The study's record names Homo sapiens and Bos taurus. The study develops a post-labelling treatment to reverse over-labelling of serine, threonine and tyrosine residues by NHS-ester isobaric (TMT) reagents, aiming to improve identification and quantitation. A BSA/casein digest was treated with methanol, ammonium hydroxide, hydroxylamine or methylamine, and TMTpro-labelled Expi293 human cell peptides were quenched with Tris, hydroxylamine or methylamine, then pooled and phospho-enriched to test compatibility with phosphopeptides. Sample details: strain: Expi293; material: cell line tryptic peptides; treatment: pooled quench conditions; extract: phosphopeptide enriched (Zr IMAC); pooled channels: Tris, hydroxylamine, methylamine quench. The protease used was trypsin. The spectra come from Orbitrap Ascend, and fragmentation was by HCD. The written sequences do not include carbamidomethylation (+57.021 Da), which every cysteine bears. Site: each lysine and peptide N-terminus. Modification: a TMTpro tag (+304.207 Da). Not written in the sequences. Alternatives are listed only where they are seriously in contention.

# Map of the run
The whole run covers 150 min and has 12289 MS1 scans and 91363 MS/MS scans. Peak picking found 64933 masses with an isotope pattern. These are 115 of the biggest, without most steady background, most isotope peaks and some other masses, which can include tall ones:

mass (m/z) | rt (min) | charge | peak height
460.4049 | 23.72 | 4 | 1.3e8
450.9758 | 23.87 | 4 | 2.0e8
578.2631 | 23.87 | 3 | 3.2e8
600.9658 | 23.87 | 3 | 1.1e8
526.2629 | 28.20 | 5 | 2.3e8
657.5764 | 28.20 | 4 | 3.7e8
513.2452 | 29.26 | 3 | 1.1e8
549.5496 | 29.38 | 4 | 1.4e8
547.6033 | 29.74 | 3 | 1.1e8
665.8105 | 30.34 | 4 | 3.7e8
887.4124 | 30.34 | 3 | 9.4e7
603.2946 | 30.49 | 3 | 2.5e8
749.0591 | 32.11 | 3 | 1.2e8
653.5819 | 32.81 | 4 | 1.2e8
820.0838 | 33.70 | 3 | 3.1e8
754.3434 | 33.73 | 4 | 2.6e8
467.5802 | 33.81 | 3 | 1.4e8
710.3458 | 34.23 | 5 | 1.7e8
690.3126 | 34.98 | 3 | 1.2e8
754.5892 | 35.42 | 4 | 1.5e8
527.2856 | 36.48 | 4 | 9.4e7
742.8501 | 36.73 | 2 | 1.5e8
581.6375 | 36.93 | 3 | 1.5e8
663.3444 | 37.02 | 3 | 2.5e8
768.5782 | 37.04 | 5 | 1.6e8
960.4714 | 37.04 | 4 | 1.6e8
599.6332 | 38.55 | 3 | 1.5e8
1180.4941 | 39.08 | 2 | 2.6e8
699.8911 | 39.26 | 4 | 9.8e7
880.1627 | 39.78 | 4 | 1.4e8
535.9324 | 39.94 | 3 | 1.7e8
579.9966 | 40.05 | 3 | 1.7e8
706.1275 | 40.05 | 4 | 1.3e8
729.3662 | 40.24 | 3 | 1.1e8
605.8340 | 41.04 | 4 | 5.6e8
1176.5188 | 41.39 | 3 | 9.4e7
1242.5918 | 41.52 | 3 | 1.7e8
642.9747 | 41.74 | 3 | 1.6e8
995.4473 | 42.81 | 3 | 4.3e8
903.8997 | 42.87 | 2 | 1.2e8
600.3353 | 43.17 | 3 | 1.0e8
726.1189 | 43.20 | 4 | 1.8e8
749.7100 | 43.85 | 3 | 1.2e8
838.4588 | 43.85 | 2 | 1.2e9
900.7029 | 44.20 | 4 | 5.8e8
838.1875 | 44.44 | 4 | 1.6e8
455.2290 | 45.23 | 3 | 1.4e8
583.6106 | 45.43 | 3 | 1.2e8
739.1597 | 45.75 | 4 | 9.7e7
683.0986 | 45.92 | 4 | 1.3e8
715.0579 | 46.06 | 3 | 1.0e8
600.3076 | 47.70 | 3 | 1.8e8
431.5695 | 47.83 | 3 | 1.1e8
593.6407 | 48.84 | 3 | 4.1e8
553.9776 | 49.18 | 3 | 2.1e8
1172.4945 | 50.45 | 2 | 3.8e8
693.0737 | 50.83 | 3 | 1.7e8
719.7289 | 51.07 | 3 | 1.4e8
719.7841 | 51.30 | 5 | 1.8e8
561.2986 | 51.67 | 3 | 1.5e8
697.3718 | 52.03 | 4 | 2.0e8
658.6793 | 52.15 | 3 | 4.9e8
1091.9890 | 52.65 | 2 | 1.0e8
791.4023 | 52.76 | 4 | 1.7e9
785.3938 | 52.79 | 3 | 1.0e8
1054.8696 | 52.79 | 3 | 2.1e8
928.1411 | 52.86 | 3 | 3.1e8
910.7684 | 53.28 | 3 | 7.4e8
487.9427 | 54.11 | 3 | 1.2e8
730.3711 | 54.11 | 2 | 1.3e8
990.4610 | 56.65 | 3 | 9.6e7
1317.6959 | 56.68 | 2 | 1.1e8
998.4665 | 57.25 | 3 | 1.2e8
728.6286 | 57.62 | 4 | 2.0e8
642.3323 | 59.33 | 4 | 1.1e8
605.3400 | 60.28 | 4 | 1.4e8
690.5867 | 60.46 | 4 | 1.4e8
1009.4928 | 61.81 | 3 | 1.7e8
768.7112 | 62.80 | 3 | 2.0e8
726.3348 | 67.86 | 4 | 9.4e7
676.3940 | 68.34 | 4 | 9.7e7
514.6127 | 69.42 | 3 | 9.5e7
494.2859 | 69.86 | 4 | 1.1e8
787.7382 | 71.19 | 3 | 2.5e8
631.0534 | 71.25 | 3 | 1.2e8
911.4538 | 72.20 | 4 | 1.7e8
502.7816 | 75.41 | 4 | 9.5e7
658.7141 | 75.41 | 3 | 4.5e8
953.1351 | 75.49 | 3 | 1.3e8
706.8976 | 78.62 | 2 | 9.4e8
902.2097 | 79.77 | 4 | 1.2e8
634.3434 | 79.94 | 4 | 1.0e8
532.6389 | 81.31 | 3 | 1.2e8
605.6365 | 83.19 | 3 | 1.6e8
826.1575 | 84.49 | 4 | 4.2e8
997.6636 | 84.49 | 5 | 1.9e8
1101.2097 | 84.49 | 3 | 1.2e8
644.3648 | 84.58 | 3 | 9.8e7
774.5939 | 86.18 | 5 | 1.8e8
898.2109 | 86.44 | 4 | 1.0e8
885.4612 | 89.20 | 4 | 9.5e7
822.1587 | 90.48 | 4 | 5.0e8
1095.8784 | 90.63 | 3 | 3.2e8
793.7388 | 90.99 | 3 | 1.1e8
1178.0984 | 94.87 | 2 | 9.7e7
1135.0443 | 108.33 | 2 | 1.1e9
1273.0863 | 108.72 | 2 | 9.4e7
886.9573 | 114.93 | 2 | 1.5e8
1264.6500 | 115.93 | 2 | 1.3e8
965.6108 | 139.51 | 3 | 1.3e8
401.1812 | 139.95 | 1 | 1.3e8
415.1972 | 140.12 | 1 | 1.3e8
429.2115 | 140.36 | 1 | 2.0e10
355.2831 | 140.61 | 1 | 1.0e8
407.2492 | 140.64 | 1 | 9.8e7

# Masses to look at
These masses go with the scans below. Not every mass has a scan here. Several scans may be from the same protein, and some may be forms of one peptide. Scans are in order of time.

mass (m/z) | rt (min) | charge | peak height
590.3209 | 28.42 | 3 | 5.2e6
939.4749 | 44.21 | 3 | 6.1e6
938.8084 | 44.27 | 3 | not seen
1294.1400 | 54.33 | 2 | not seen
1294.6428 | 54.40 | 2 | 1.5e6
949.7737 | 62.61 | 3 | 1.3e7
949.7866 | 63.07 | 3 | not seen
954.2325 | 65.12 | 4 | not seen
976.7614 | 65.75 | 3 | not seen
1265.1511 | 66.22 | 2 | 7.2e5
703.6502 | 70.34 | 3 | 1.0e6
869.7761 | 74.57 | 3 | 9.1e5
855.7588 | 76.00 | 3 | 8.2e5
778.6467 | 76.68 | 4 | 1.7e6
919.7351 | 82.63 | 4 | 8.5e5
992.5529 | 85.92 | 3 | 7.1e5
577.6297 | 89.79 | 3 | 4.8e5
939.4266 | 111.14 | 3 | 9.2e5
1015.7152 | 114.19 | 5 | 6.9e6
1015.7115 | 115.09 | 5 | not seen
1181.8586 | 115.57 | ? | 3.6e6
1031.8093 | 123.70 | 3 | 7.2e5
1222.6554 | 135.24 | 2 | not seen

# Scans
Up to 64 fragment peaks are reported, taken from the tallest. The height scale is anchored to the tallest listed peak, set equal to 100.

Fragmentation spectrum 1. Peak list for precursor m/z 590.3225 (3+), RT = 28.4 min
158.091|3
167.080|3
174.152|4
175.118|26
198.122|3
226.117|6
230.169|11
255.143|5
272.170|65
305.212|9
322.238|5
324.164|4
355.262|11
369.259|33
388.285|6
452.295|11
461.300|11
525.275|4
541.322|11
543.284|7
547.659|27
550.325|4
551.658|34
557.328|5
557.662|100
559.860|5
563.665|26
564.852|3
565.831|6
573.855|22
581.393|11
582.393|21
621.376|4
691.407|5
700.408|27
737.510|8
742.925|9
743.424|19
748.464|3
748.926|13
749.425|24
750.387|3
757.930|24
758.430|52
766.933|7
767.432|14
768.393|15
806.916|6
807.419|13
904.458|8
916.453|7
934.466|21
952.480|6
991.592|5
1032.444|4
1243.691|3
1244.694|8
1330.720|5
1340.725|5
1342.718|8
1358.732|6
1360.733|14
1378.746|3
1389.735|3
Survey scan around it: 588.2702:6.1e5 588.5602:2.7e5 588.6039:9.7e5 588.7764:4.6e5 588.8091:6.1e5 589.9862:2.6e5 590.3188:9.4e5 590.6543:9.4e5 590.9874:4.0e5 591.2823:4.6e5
Proposed peptide: KPS[Phospho]PQPSSPR 0.95
Peak annotations:
mz,ion
557.662,parent-H3PO4 3+
272.170,y2
369.259,b1 2+
700.408,b8-H3PO4 2+
175.118,y1
934.466,y9-H3PO4
768.393,y7
452.295,b3-H3PO4 2+
305.212,whole tag
737.510,b1
543.284,y5
226.117,int(PQ)
255.143,y2-NH3
1032.444,y9
525.275,y5-H2O
750.387,y7-H2O
564.852,b5-H3PO4 2+
158.091,y1-NH3
198.122,int(PQ-CO)

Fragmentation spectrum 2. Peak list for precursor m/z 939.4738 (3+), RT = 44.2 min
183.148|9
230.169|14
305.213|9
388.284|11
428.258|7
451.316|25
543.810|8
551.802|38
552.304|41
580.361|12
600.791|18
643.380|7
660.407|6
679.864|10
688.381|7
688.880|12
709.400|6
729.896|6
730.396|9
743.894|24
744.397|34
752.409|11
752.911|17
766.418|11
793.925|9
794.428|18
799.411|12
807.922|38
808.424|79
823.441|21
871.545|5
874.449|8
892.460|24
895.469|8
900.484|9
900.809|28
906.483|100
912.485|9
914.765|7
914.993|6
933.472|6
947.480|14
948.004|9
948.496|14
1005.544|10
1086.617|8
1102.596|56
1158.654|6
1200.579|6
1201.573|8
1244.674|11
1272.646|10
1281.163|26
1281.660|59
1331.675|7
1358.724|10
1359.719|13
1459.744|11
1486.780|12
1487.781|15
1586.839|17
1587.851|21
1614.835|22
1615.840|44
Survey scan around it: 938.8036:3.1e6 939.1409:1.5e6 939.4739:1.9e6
Proposed peptide: ARQPLSEASNQQPLS[Phospho]GGEEK selected as M+2 0.98
Peak annotations:
mz,ion
808.424,b12 2+ 13C
1102.596,y8-H3PO4
1615.840,b12 13C
552.304,y8-H3PO4 2+ 13C
807.922,b12 2+
551.802,y8-H3PO4 2+
744.397,b11 2+ 13C
451.316,y1
892.460,y6-H3PO4
743.894,b11 2+
1614.835,b12
1587.851,a12 13C
823.441,y5
600.791,y8 2+
1586.839,a12
1487.781,b11 13C
1359.719,b10 13C
799.411,b12-NH3 2+
580.361,y2
1486.780,b11
766.418,y4
1244.674,b9
679.864,b10 2+
1005.544,y7-H3PO4
1358.724,b10
305.213,whole tag
1086.617,b7
543.810,b7 2+
1201.573,y8 13C
643.380,b3-NH3
1200.579,y8
709.400,y3
660.407,b3

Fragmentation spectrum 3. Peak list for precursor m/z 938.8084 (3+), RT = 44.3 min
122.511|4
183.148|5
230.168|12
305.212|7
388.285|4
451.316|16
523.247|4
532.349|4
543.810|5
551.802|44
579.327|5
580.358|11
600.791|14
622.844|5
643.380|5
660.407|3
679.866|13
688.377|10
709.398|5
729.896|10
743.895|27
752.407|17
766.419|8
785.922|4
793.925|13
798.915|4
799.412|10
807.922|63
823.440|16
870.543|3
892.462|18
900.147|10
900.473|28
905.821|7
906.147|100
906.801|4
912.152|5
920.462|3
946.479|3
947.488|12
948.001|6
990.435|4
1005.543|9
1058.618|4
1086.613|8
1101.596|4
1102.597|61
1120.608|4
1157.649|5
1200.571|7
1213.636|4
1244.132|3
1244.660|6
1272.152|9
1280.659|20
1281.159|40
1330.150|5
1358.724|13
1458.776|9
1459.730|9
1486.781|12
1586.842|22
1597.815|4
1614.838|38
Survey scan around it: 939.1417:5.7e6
Proposed peptide: ARQPLSEASNQQPLS[Phospho]GGEEK 0.99
Peak annotations:
mz,ion
906.147,parent-H3PO4 3+
807.922,b12 2+
1102.597,y8-H3PO4
551.802,y8-H3PO4 2+
1614.838,b12
743.895,b11 2+
1586.842,a12
892.462,y6-H3PO4
823.440,y5
451.316,y1
600.791,y8 2+
1358.724,b10
679.866,b10 2+
1486.781,b11
580.358,y2
799.412,b12-NH3 2+
1005.543,y7-H3PO4
766.419,y4
1086.613,b7
305.212,whole tag
1200.571,y8
543.810,b7 2+
1157.649,b8
709.398,y3
622.844,b9 2+
643.380,b3-NH3
579.327,b8 2+
990.435,y6
532.349,b2
1597.815,b12-NH3
798.915,b12-H2O 2+
1058.618,a7
660.407,b3
870.543,b5

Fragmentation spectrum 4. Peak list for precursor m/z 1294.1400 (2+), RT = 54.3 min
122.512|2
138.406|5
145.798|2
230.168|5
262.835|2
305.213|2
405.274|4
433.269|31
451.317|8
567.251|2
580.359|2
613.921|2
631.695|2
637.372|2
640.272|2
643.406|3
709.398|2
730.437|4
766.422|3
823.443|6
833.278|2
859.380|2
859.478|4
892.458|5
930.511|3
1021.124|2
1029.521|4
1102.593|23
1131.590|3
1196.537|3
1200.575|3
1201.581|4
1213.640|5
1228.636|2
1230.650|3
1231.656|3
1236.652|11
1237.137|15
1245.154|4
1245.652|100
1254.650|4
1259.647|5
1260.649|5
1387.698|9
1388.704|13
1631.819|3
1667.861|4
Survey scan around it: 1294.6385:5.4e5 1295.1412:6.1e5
Relative to scan 3, the neutral mass is about 227.14 Da lighter. Shared peaks include scan 3's y1, y2, y3, y4, y5 and y8. Shifted by that mass: scan 3's b3 to 433.269 (b1 here), b5 to 643.406 (b3 here), b7 to 859.478 (b5 here), b8 to 930.511 (b6 here), b10 to 1131.590 (b8 here).
Proposed peptide: QPLSEASNQQPLS[Phospho]GGEEK 0.99
Peak annotations:
mz,ion
433.269,b1
1102.593,y8-H3PO4
1388.704,b10 13C
1387.698,b10
451.317,y1
823.443,y5
1260.649,b9 13C
892.458,y6-H3PO4
1259.647,b9
405.274,a1
1245.154,parent-H3PO4 2+
1201.581,y8 13C
859.478,b5
730.437,b4
1131.590,b8
643.406,b3
766.422,y4
1231.656,a9
930.511,b6
1200.575,y8
1230.650,y9-H3PO4
709.398,y3
580.359,y2
305.213,whole tag

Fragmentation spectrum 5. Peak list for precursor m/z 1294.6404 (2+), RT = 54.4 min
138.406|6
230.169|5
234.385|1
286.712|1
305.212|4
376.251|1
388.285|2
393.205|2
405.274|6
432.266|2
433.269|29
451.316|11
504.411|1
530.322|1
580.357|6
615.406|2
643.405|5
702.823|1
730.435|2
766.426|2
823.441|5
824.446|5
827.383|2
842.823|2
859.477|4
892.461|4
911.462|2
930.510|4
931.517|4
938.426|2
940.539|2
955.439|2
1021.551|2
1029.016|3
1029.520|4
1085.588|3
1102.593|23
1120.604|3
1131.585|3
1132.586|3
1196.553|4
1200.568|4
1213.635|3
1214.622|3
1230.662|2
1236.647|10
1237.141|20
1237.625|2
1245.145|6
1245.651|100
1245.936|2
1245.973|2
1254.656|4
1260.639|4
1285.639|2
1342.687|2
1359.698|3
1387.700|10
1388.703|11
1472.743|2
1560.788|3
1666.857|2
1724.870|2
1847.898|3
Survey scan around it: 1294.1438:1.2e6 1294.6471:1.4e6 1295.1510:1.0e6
Proposed peptide: QPLSEASNQQPLS[Phospho]GGEEK selected as M+1 0.90; alternatively QPLSEASNQ[Deamidated]QPLS[Phospho]GGEEK 0.10
Peak annotations (best match):
mz,ion
1245.651,parent-H3PO4 2+ 13C
433.269,b1
1102.593,y8-H3PO4
1388.703,b10 13C
451.316,y1
1387.700,b10
580.357,y2
1245.145,parent-H3PO4 2+
405.274,a1
824.446,y5 13C
643.405,b3
823.441,y5
1200.568,y8
931.517,b6 13C
892.461,y6-H3PO4
859.477,b5
930.510,b6
1029.520,y17-H3PO4 2+ 13C
305.212,whole tag
1132.586,b8 13C
1131.585,b8
1029.016,y17-H3PO4 2+
1359.698,a10
730.435,b4
615.406,a3
766.426,y4
1472.743,y11-H3PO4
1666.857,b13-H3PO4
1230.662,y9-H3PO4
530.322,b2

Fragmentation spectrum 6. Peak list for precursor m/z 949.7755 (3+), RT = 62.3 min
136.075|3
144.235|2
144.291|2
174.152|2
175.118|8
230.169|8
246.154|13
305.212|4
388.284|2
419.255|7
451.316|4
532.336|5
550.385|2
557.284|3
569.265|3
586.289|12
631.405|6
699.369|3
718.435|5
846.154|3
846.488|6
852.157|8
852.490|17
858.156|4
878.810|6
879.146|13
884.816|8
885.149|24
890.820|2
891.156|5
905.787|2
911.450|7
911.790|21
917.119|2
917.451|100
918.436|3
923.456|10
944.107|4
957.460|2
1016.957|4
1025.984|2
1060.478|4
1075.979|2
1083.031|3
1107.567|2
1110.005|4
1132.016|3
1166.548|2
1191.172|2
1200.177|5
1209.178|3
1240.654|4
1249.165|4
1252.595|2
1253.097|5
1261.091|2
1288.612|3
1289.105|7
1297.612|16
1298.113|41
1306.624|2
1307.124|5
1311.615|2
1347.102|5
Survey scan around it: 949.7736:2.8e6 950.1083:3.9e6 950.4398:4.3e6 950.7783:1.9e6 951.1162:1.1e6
Proposed peptide: NLVSPAYCTQES[Phospho]REEIPGGEAR 0.75; alternatively NLVSPAYCT[Phospho]QESREEIPGGEAR 0.15; alternatively NLVS[Phospho]PAYCTQESREEIPGGEAR 0.05
Peak annotations (best match):
mz,ion
246.154,y2
586.289,y6
175.118,y1
419.255,b1
631.405,b3
532.336,b2
1253.097,b20-H3PO4 2+ 13C
718.435,b4
305.212,whole tag
944.107,parent-NH3 3+
699.369,y7
136.075,Imm-Y
569.265,y6-NH3
557.284,y10 2+
917.119,parent-H3PO4 3+
1252.595,b20-H3PO4 2+
1025.984,b15-H3PO4 2+
957.460,y9
1311.615,y12-H3PO4

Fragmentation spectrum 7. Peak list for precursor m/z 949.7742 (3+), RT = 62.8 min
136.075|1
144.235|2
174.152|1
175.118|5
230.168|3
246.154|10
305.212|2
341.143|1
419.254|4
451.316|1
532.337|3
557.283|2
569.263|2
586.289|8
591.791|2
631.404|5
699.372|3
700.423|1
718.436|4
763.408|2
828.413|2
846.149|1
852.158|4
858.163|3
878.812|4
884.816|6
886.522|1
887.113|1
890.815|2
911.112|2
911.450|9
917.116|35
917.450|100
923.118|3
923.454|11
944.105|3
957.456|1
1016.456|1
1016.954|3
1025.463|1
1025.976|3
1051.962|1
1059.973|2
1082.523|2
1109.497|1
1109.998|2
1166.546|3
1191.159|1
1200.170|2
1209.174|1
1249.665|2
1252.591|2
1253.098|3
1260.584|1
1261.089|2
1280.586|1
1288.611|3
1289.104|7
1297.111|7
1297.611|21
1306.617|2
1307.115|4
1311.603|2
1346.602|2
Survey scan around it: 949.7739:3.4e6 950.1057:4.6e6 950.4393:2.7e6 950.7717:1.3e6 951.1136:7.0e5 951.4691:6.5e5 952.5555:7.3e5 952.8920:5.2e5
Proposed peptide: NLVSPAYCTQES[Phospho]REEIPGGEAR 0.95
Peak annotations:
mz,ion
917.450,parent-H3PO4 3+ 13C
917.116,parent-H3PO4 3+
246.154,y2
586.289,y6
631.404,b3
175.118,y1
419.254,b1
718.436,b4
532.337,b2
944.105,parent-NH3 3+
1016.954,y18-H3PO4 2+ 13C
699.372,y7
1253.098,b20-H3PO4 2+ 13C
1109.998,y20-H3PO4 2+ 13C
1059.973,y19-H3PO4 2+
557.283,y10 2+
569.263,y6-NH3
1252.591,b20-H3PO4 2+
591.791,y11-H3PO4 2+
305.212,whole tag
1082.523,b16-H3PO4 2+
828.413,y8
700.423,b4-H2O
1016.456,y18-H3PO4 2+
1109.497,y20-H3PO4 2+
341.143,int(PGGE)
957.456,y9
136.075,Imm-Y
886.522,b6

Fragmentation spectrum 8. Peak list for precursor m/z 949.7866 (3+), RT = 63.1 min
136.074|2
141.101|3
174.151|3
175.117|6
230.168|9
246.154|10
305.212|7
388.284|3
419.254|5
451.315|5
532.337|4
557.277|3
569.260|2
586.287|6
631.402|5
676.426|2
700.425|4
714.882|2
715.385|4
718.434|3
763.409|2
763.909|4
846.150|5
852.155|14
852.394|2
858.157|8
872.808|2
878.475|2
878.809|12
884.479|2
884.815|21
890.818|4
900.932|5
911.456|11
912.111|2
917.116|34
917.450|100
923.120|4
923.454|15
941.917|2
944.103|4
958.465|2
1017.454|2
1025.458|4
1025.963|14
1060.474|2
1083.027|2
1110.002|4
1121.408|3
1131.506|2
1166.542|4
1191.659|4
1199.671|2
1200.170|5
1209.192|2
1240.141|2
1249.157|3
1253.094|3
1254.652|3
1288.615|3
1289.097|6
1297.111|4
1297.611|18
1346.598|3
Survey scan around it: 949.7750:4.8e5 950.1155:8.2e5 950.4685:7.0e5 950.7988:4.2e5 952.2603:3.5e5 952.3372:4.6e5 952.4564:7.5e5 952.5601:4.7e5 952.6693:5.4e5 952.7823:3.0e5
Proposed peptide: NLVS[Phospho]PAYCTQESREEIPGGEAR 0.45; alternatively NLVSPAYCTQES[Phospho]REEIPGGEAR 0.20; alternatively NLVSPAY[Phospho]CTQESREEIPGGEAR 0.20; alternatively NLVSPAYCT[Phospho]QESREEIPGGEAR 0.05
Peak annotations (best match):
mz,ion
917.450,parent-H3PO4 3+ 13C
917.116,parent-H3PO4 3+
246.154,y2
305.212,whole tag
586.287,y6
175.117,y1
419.254,b1
631.402,b3
700.425,b4-H3PO4
944.103,parent-NH3 3+
1025.458,y18 2+
532.337,b2
557.277,y10 2+
136.074,Imm-Y
569.260,y6-NH3
1131.506,b16 2+

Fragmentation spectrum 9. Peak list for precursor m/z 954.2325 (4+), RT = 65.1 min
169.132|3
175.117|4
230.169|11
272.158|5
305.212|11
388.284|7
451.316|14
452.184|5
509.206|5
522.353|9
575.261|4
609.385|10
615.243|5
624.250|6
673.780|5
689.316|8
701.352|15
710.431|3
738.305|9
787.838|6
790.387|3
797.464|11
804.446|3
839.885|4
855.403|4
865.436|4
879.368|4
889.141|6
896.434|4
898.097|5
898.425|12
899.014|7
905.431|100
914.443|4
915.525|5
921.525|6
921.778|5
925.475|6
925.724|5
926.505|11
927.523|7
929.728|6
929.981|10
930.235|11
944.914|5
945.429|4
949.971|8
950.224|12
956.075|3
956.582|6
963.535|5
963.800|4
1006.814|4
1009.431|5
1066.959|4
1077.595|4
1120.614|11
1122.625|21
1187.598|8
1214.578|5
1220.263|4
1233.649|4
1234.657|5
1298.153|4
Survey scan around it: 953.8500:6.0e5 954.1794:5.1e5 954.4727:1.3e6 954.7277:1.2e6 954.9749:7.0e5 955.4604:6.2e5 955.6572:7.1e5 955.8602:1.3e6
Proposed peptide: RCS[Phospho]DNTEVEVSNLENKQPVESTSAK 0.95
Peak annotations:
mz,ion
1122.625,y8
451.316,y1
898.425,b17 3+ 13C
950.224,parent-NH3 4+ 13C
1120.614,y15 2+
930.235,parent-H3PO4 4+ 13C2
926.505,y6
305.212,whole tag
797.464,y5
609.385,y3
929.981,parent-H3PO4 4+ 13C
738.305,b9 2+
522.353,y2
949.971,parent-NH3 4+
689.316,b9-H3PO4 2+
899.014,y11 2+
624.250,b7 2+
929.728,parent-H3PO4 4+
787.838,b10 2+
509.206,b5 2+
963.535,y12 2+
1009.431,b14 2+
1234.657,y17 2+
452.184,b4 2+
944.914,b13 2+
898.097,b17 3+
615.243,b7-H2O 2+
673.780,b8 2+
575.261,b7-H3PO4 2+
879.368,b12-H2O 2+
1233.649,y9-NH3
855.403,b16 3+
710.431,y4
804.446,int(ENKQ)

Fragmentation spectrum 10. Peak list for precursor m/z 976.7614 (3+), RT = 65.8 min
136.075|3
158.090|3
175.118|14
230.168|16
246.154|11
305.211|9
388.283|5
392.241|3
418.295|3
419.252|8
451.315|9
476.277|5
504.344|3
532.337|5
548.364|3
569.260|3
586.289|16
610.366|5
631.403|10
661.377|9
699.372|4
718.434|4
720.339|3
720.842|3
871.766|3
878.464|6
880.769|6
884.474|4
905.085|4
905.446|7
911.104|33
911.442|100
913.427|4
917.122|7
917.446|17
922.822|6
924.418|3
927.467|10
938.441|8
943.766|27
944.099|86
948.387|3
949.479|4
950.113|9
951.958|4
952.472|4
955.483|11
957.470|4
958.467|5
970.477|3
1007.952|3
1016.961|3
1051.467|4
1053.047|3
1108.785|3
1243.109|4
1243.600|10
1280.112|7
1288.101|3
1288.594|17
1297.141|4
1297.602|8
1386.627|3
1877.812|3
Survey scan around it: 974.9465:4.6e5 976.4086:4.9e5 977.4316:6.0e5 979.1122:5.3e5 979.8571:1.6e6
Proposed peptide: NLVSPAY[Phospho]CTQES[Phospho]REEIPGGEAR selected as M+1 0.50; alternatively NLVSPAYCT[Phospho]QES[Phospho]REEIPGGEAR selected as M+1 0.20; alternatively NLVS[Phospho]PAYCTQES[Phospho]REEIPGGEAR selected as M+1 0.15
Peak annotations (best match):
mz,ion
944.099,parent-H3PO4 3+ 13C
943.766,parent-H3PO4 3+
586.289,y6
175.118,y1
246.154,y2
631.403,b3
305.211,whole tag
419.252,b1
532.337,b2
718.434,b4
699.372,y7
720.842,y13-H3PO4 2+ 13C
569.260,y6-NH3
720.339,y13-H3PO4 2+
504.344,a2
136.075,Imm-Y
158.090,y1-NH3

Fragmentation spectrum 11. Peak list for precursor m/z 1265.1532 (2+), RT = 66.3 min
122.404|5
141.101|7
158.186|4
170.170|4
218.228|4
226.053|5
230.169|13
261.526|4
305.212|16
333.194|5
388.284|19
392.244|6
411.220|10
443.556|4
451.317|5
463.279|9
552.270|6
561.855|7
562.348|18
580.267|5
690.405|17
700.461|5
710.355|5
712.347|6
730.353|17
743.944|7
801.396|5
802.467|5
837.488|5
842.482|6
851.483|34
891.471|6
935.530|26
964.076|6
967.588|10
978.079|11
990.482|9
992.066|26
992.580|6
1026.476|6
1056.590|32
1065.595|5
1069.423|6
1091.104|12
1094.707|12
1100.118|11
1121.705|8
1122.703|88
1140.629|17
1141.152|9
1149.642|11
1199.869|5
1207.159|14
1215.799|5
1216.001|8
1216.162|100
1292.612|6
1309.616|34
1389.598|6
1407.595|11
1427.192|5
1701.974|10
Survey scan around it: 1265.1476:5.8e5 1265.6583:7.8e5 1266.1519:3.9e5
Proposed peptide: SAVQKPPS[Phospho]TGSAPAIESVD 0.50; alternatively SAVQKPPST[Phospho]GSAPAIESVD 0.25; alternatively SAVQKPPSTGS[Phospho]APAIESVD 0.25
Peak annotations (best match):
mz,ion
1216.162,parent-H3PO4 2+
1122.703,b5
851.483,b12-H3PO4 2+
1309.616,y14-H3PO4
1056.590,b16-H3PO4 2+
935.530,b14-H3PO4 2+
992.066,b15-H3PO4 2+
562.348,b3
730.353,y7
690.405,b4
305.212,whole tag
1094.707,a5
1149.642,b18-H3PO4 2+
1100.118,b17-H3PO4 2+
1407.595,y14
411.220,int(PAIE)
1701.974,b12-H3PO4
463.279,b2
743.944,b9-H3PO4 2+
392.244,b1
712.347,y7-H2O
891.471,b12-H2O 2+
801.396,y8

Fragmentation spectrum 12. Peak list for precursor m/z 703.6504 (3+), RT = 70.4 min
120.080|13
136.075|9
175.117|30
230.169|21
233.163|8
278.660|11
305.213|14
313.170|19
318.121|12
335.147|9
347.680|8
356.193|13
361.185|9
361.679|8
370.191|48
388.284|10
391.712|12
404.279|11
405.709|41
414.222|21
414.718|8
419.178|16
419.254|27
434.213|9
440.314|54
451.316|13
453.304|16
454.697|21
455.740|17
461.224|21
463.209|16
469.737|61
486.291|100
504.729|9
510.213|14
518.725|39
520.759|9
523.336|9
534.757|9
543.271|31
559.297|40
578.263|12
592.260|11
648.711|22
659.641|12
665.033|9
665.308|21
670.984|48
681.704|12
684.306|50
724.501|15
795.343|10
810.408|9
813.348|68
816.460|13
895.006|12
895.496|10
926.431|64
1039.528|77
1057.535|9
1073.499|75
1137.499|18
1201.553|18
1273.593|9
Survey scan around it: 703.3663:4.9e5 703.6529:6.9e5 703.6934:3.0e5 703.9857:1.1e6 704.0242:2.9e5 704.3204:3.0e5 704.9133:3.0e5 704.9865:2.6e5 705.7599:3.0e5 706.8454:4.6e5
Proposed peptide: NHS[Phospho]NAQFIESYVCR 0.99
Peak annotations:
mz,ion
1073.499,y8
813.348,y6
926.431,y7
469.737,b6-H3PO4 2+
684.306,y5
670.984,parent-H3PO4 3+
370.191,b4-H3PO4 2+
405.709,b5-H3PO4 2+
518.725,b6 2+
543.271,b7-H3PO4 2+
175.117,y1
419.254,b1
454.697,b5 2+
313.170,b3-H3PO4 2+
1201.553,y9
419.178,b4 2+
510.213,b6-NH3 2+
305.213,whole tag
120.080,Imm-F
318.121,y2-NH3
278.660,b2 2+
592.260,b7 2+
795.343,y6-H2O
136.075,Imm-Y
335.147,y2
810.408,b5-H3PO4
434.213,y3

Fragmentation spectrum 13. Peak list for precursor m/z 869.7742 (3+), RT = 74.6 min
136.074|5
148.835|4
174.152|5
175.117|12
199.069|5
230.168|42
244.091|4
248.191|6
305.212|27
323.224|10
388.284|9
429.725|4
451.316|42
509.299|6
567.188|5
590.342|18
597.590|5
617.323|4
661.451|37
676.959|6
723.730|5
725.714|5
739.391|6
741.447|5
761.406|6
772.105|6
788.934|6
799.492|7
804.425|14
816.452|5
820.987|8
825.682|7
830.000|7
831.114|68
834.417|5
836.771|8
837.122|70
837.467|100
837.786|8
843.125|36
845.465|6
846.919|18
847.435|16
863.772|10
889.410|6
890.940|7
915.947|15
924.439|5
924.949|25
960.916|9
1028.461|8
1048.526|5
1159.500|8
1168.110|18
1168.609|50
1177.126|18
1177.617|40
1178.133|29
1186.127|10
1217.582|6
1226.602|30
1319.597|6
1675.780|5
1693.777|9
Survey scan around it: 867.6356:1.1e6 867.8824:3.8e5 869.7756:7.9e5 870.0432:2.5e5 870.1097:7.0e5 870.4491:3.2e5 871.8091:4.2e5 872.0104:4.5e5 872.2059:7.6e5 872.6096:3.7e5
Proposed peptide: GFTECEMTKSS[Phospho]PLK 0.90; alternatively GFTECEMTKS[Phospho]SPLK 0.10
Peak annotations (best match):
mz,ion
837.122,parent-H3PO4 3+
451.316,y1
661.451,y3
305.212,whole tag
924.949,b11-H3PO4 2+
846.919,b9 2+
863.772,parent-H2O 3+
1028.461,b6
1159.500,b7
739.391,b4
509.299,b2
741.447,y8-H3PO4 2+

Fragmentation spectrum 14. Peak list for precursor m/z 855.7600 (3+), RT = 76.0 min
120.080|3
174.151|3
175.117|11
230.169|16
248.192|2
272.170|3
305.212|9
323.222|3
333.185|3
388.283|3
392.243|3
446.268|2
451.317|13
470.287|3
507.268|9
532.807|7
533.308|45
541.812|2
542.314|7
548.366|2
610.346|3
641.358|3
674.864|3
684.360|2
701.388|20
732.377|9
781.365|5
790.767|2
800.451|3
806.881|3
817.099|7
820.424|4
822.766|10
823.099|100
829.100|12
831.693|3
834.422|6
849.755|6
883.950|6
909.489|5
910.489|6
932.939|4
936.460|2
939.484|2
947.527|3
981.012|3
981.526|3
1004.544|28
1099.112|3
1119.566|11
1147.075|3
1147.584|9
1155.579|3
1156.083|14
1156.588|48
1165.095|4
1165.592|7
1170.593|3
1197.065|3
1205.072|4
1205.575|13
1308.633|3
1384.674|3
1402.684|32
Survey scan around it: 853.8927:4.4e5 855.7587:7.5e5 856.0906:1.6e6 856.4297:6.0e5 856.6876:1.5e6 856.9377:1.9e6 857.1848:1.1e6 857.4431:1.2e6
Proposed peptide: SDKGS[Phospho]PGEDGFVPSALGTR 0.99
Peak annotations:
mz,ion
823.099,parent-H3PO4 3+
533.308,b5-H3PO4 2+
1402.684,y14
1004.544,y10
701.388,y7
175.117,y1
1119.566,y11
507.268,b2
305.212,whole tag
732.377,b9-H3PO4 2+
883.950,b12-H3PO4 2+
849.755,parent-H2O 3+
834.422,b11-H3PO4 2+
781.365,b9 2+
932.939,b12 2+
333.185,y3
674.864,b8-H3PO4 2+
392.243,b1
800.451,y8
1384.674,y14-H2O
981.012,y17-H3PO4 2+
610.346,b7-H3PO4 2+
120.080,Imm-F
947.527,y9
470.287,b3 2+
684.360,y7-NH3
446.268,y4

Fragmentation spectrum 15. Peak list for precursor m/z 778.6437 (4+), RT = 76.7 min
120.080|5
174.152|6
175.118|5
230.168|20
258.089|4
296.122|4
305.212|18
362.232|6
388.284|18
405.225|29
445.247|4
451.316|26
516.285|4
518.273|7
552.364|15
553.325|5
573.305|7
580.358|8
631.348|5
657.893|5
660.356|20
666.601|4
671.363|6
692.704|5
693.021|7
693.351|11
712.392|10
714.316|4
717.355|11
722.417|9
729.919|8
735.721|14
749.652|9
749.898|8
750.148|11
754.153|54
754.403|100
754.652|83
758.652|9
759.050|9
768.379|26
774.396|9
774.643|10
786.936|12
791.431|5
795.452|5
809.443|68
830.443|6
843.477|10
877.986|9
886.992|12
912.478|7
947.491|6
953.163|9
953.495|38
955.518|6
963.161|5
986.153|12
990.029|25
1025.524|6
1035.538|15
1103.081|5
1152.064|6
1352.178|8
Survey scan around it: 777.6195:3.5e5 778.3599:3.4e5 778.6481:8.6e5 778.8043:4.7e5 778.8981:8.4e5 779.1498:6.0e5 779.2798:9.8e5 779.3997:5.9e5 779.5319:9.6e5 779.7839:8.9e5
Proposed peptide: TFLESKEELSHS[Phospho]PEPCTK 0.95
Peak annotations:
mz,ion
754.403,parent-H3PO4 4+ 13C
754.652,parent-H3PO4 4+ 13C2
809.443,y4
754.153,parent-H3PO4 4+
405.225,y4 2+
768.379,b14 3+
451.316,y1
990.029,b12-H3PO4 2+
305.212,whole tag
552.364,y2
1035.538,y6
886.992,b10 2+
786.936,b8 2+
693.351,b12 3+ 13C
843.477,b9 2+
712.392,y3
774.643,parent-NH3 4+ 13C
774.396,parent-NH3 4+
722.417,b7 2+
877.986,b10-H2O 2+
693.021,b12 3+
518.273,y6 2+
1152.064,b14 2+
955.518,b11 2+
1103.081,b14-H3PO4 2+
657.893,b6 2+
791.431,y4-H2O
553.325,b2
120.080,Imm-F
795.452,b4
258.089,int(PC)

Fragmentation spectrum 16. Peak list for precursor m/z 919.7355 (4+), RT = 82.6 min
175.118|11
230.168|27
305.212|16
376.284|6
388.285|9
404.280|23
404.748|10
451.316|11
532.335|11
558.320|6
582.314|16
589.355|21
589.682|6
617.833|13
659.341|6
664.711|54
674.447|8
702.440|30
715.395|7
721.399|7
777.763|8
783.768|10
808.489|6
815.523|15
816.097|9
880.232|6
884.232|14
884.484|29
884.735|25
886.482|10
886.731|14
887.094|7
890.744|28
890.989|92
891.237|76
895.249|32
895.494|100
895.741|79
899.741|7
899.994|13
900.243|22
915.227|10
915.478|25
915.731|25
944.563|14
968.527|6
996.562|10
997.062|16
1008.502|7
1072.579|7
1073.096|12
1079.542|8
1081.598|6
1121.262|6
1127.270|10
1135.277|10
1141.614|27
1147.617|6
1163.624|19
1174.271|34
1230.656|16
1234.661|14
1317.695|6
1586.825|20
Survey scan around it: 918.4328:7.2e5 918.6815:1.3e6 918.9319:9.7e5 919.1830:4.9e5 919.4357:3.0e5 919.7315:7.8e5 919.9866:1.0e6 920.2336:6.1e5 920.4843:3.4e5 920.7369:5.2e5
Proposed peptide: VQGLLENGDSVTS[Phospho]PEKVAPEEGSGKR 0.90; alternatively VQGLLENGDSVT[Phospho]SPEKVAPEEGSGKR 0.10
Peak annotations (best match):
mz,ion
664.711,y13 3+
702.440,b4
915.731,parent-NH3 4+ 13C
915.478,parent-NH3 4+
404.280,b1
589.355,b3
1586.825,b13-H3PO4
1163.624,y8
582.314,y8 2+
305.212,whole tag
1230.656,b9
997.062,y13 2+ 13C
815.523,b5
1234.661,y9
944.563,b6
617.833,y9 2+
532.335,b2
175.118,y1
915.227,parent-H2O 4+
996.562,y13 2+
404.748,y5 2+
816.097,y17 3+
674.447,a4
1081.598,y15-H3PO4 2+
808.489,y5
376.284,a1
1317.695,b10

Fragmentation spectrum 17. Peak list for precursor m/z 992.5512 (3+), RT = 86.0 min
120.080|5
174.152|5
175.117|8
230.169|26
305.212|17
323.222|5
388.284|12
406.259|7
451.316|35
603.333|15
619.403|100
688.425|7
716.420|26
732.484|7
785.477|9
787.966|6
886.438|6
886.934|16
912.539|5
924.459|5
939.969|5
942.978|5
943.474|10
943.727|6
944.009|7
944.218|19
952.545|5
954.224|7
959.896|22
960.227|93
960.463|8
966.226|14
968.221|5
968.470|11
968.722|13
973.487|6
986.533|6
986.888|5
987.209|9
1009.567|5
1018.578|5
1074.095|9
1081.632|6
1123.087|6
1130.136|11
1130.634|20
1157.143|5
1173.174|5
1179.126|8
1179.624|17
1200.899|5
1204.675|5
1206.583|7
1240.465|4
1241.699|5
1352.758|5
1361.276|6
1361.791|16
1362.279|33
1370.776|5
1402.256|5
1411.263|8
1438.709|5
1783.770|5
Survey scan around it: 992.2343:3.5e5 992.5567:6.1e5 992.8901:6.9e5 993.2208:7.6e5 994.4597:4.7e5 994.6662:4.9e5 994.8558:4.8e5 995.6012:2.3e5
Proposed peptide: TQS[Phospho]LPVTEKVTENQIPAK 0.98
Peak annotations:
mz,ion
619.403,y3
451.316,y1
716.420,b4-H3PO4
959.896,parent-H3PO4 3+
1130.634,b15-H3PO4 2+ 13C
305.212,whole tag
1179.624,b15 2+ 13C
603.333,b3-H3PO4
1130.136,b15-H3PO4 2+
1179.126,b15 2+
406.259,b1
732.484,y4
1081.632,y14 2+
787.966,b9-H3PO4 2+
1204.675,y8
952.545,b12-H3PO4 2+
912.539,b6-H3PO4
1009.567,b13-H3PO4 2+

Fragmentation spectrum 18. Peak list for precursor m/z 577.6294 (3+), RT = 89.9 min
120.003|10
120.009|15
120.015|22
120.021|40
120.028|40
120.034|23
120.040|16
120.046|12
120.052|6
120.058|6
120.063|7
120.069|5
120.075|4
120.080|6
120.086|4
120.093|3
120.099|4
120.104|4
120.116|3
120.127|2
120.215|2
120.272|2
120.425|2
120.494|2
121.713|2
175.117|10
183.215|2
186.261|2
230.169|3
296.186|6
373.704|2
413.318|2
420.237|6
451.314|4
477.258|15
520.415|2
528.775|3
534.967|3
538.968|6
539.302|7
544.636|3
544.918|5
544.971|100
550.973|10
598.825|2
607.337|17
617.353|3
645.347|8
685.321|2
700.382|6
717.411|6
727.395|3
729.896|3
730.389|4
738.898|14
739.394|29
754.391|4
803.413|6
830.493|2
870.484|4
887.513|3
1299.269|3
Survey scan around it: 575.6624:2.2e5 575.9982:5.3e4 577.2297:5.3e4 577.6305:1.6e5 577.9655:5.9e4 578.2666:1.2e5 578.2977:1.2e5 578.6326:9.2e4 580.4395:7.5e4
Proposed peptide: DGPATGLGS[Phospho]FLRR 0.95
Peak annotations:
mz,ion
544.971,parent-H3PO4 3+
607.337,y12-H3PO4 2+
477.258,b2
175.117,y1
645.347,b4
120.080,Imm-F
420.237,b1
717.411,y6-H3PO4
803.413,b6
296.186,y4 2+
887.513,y8-H3PO4
729.896,b12-H3PO4 2+
617.353,a4
830.493,y7-H3PO4

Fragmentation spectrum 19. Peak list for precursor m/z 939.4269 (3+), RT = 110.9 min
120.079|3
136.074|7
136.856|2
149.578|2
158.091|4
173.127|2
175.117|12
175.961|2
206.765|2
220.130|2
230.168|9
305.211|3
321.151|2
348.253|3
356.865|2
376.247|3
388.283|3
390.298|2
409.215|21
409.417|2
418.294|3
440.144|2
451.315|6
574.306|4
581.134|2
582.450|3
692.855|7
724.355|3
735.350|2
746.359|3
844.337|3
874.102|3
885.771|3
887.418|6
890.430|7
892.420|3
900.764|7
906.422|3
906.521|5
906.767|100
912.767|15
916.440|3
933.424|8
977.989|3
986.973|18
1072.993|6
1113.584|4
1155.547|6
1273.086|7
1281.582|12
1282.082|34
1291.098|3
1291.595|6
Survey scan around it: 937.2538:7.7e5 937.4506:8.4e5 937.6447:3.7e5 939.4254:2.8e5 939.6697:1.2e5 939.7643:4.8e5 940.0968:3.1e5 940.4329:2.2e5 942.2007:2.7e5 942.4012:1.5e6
Proposed peptide: AES[Phospho]GDSLGSEDRDLLYSIDAYR 0.90
Peak annotations:
mz,ion
906.767,parent-H3PO4 3+
409.215,y3
986.973,y17 2+
175.117,y1
933.424,parent-H2O 3+
692.855,y11 2+
136.074,Imm-Y
887.418,y7
1072.993,y19 2+
1155.547,b19-H3PO4 2+
574.306,b3-H3PO4
1113.584,y9
158.091,y1-NH3
305.211,whole tag
844.337,b5
746.359,b5-H3PO4
916.440,b15-H3PO4 2+
376.247,b1
724.355,y6
348.253,a1
321.151,y2-NH3

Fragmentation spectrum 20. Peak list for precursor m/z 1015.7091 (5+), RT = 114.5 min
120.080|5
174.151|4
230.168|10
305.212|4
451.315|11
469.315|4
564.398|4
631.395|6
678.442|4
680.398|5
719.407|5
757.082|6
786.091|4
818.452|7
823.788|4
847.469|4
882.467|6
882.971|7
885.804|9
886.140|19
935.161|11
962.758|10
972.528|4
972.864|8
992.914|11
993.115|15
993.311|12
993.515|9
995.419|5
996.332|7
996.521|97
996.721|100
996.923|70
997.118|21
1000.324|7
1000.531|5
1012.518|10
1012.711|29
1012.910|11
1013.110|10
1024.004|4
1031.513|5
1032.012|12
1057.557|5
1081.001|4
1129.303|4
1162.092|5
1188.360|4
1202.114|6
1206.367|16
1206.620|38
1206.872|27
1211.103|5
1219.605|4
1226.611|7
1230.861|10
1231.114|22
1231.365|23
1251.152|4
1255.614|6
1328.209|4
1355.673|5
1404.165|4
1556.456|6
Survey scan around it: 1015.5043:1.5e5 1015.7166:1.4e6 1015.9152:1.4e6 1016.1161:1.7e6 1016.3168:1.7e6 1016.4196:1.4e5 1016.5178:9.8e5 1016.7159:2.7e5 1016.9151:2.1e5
Proposed peptide: TVKPVENKDDDDSIADFLNS[Phospho]DEEEDRVSLQNLK 0.75; alternatively TVKPVENKDDDDSIADFLNSDEEEDRVS[Phospho]LQNLK 0.05
Peak annotations (best match):
mz,ion
886.140,b16 3+ 13C
1032.012,y15-H3PO4 2+ 13C
451.315,y1
885.804,b16 3+
972.864,b18 3+ 13C
882.971,y12 2+ 13C
631.395,y8 2+
757.082,b12 3+
882.467,y12 2+
680.398,b10 3+
1031.513,y15-H3PO4 2+
120.080,Imm-F
823.788,b14 3+
847.469,b15 3+
678.442,y3
786.091,b13 3+
564.398,y2
1328.209,b16 2+
469.315,b3 2+
972.528,b18 3+
305.212,whole tag

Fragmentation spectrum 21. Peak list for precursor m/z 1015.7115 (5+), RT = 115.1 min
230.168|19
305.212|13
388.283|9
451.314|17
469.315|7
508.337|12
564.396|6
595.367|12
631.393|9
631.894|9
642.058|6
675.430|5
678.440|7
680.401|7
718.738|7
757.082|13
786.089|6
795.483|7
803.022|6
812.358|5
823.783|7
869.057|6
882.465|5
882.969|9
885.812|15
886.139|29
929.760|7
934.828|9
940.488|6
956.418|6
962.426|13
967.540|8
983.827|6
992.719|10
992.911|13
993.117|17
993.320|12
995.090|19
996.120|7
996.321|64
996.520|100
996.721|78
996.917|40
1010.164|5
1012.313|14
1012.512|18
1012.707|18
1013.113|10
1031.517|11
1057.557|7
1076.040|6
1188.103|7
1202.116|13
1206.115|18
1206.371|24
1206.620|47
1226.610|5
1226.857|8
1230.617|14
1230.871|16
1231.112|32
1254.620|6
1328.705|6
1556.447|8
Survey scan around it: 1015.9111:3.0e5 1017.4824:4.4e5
Proposed peptide: TVKPVENKDDDDSIADFLNS[Phospho]DEEEDRVSLQNLK 0.70; alternatively TVKPVENKDDDDS[Phospho]IADFLNSDEEEDRVSLQNLK 0.20; alternatively TVKPVENKDDDDSIADFLNSDEEEDRVS[Phospho]LQNLK 0.05
Peak annotations (best match):
mz,ion
886.139,b16 3+ 13C
1012.512,parent-NH3 5+ 13C
1012.707,parent-NH3 5+ 13C2
451.314,y1
885.812,b16 3+
1012.313,parent-NH3 5+
305.212,whole tag
757.082,b12 3+
1031.517,y15-H3PO4 2+
882.969,y12 2+ 13C
631.894,b6 2+
934.828,b17 3+
631.393,y8 2+
680.401,b10 3+
996.120,parent-H3PO4 5+
718.738,b11 3+
678.440,y3
823.783,b14 3+
469.315,b3 2+
564.396,y2
786.089,b13 3+
642.058,b9 3+
1254.620,y19-H3PO4 2+
882.465,y12 2+

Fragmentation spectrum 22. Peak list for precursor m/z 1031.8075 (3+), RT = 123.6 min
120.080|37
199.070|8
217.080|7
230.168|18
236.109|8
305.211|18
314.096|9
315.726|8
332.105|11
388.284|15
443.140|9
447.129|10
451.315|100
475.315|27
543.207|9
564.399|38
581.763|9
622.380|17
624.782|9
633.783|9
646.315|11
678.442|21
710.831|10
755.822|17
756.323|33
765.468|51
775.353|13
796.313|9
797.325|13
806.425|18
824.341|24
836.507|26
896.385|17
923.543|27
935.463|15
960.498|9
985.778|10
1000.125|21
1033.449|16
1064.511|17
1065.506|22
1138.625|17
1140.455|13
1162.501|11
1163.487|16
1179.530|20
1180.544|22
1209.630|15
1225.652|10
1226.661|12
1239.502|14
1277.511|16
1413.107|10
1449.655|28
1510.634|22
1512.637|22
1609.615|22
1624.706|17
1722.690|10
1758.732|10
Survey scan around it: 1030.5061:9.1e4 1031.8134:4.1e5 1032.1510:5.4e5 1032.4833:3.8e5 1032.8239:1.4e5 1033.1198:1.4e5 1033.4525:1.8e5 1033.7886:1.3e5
Proposed peptide: GLFS[Phospho]DEEDSEDLFSSQSASNLK 0.99
Peak annotations:
mz,ion
451.315,y1
765.468,y4
564.399,y2
120.080,Imm-F
923.543,y6
475.315,b2
836.507,y5
1510.634,b11-H3PO4
1180.544,b8-H3PO4 13C
678.442,y3
1179.530,b8-H3PO4
806.425,b5-H3PO4
305.211,whole tag
622.380,b3
1064.511,b7-H3PO4
1138.625,y8
1277.511,b8
1033.449,b6
935.463,b6-H3PO4
1226.661,y9 13C
332.105,int(EDS)
1162.501,b7
1225.652,y9
447.129,int(DSED)
314.096,int(EDS-H2O)
199.070,int(SE-H2O)
217.080,int(SE)

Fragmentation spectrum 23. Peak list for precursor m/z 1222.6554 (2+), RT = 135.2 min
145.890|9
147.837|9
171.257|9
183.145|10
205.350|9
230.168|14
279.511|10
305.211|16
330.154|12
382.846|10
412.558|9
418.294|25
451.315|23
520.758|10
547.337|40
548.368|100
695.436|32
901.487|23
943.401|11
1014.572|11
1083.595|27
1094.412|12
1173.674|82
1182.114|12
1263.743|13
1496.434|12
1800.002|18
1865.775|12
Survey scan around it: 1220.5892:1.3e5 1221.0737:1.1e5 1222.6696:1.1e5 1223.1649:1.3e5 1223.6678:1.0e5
Proposed peptide: LEPQELS[Phospho]PLSATVFPK 0.98
Peak annotations:
mz,ion
548.368,y2
1173.674,parent-H3PO4 2+
547.337,b2
695.436,y3
1083.595,b7-H3PO4
418.294,b1
901.487,b5
451.315,y1
1800.002,y14-H3PO4
305.211,whole tag
1263.743,y9
1014.572,b6

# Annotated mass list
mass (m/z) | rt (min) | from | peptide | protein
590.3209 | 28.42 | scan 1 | KPS[Phospho]PQPSSPR | CCNK
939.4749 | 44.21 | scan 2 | ARQPLSEASNQQPLS[Phospho]GGEEK selected as M+2 | ANLN
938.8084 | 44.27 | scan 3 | ARQPLSEASNQQPLS[Phospho]GGEEK | ANLN
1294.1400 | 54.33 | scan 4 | QPLSEASNQQPLS[Phospho]GGEEK | ANLN
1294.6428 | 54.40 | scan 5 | QPLSEASNQQPLS[Phospho]GGEEK selected as M+1 | ANLN
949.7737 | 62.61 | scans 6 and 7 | NLVSPAYCTQES[Phospho]REEIPGGEAR | TXLNG
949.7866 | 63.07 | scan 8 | NLVS[Phospho]PAYCTQESREEIPGGEAR (site uncertain) | TXLNG
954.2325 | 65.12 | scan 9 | RCS[Phospho]DNTEVEVSNLENKQPVESTSAK | ANLN
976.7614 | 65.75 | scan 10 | NLVSPAY[Phospho]CTQES[Phospho]REEIPGGEAR selected as M+1 (site uncertain) | TXLNG
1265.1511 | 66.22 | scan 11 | SAVQKPPS[Phospho]TGSAPAIESVD (site uncertain) | TXLNG
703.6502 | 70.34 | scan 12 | NHS[Phospho]NAQFIESYVCR | KDM5C
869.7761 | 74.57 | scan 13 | GFTECEMTKSS[Phospho]PLK (site uncertain) | ANLN
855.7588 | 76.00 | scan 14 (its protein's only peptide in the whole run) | SDKGS[Phospho]PGEDGFVPSALGTR | EEF1AKMT2 (rests on one peptide)
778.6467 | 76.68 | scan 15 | TFLESKEELSHS[Phospho]PEPCTK | KDM5C
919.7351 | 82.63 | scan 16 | VQGLLENGDSVTS[Phospho]PEKVAPEEGSGKR (site uncertain) | KDM5C
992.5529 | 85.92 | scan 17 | TQS[Phospho]LPVTEKVTENQIPAK | ANLN
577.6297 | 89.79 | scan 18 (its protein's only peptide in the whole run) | DGPATGLGS[Phospho]FLRR | POLE (rests on one peptide)
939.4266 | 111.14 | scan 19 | AES[Phospho]GDSLGSEDRDLLYSIDAYR | ANLN
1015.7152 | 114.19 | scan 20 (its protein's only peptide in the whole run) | TVKPVENKDDDDSIADFLNS[Phospho]DEEEDRVSLQNLK (site uncertain) | ZNHIT3 (rests on one peptide)
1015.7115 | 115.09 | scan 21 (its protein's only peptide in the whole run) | TVKPVENKDDDDSIADFLNS[Phospho]DEEEDRVSLQNLK (site uncertain) | ZNHIT3 (rests on one peptide)
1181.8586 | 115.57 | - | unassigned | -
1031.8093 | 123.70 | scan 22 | GLFS[Phospho]DEEDSEDLFSSQSASNLK | WASHC2C
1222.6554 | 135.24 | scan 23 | LEPQELS[Phospho]PLSATVFPK | GON4L (or a close relative)

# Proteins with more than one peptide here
- Scans 2, 3, 4, 5, 9, 13, 17 and 19: 6 peptides of Anillin (ANLN, Q9NQW6). These scans cover residues 40-59, 70-94, 483-500, 508-521 and 656-677 of its 1124 residues.
- Scans 6, 7, 8, 10 and 11: 2 peptides of Gamma-taxilin (TXLNG, Q9NUQ3). These scans cover residues 94-115 and 510-528 of its 528 residues.
- Scans 12, 15 and 16: 3 peptides of Lysine-specific demethylase 5C (KDM5C, P41229). These scans cover residues 290-307, 315-328 and 1347-1372 of its 1560 residues.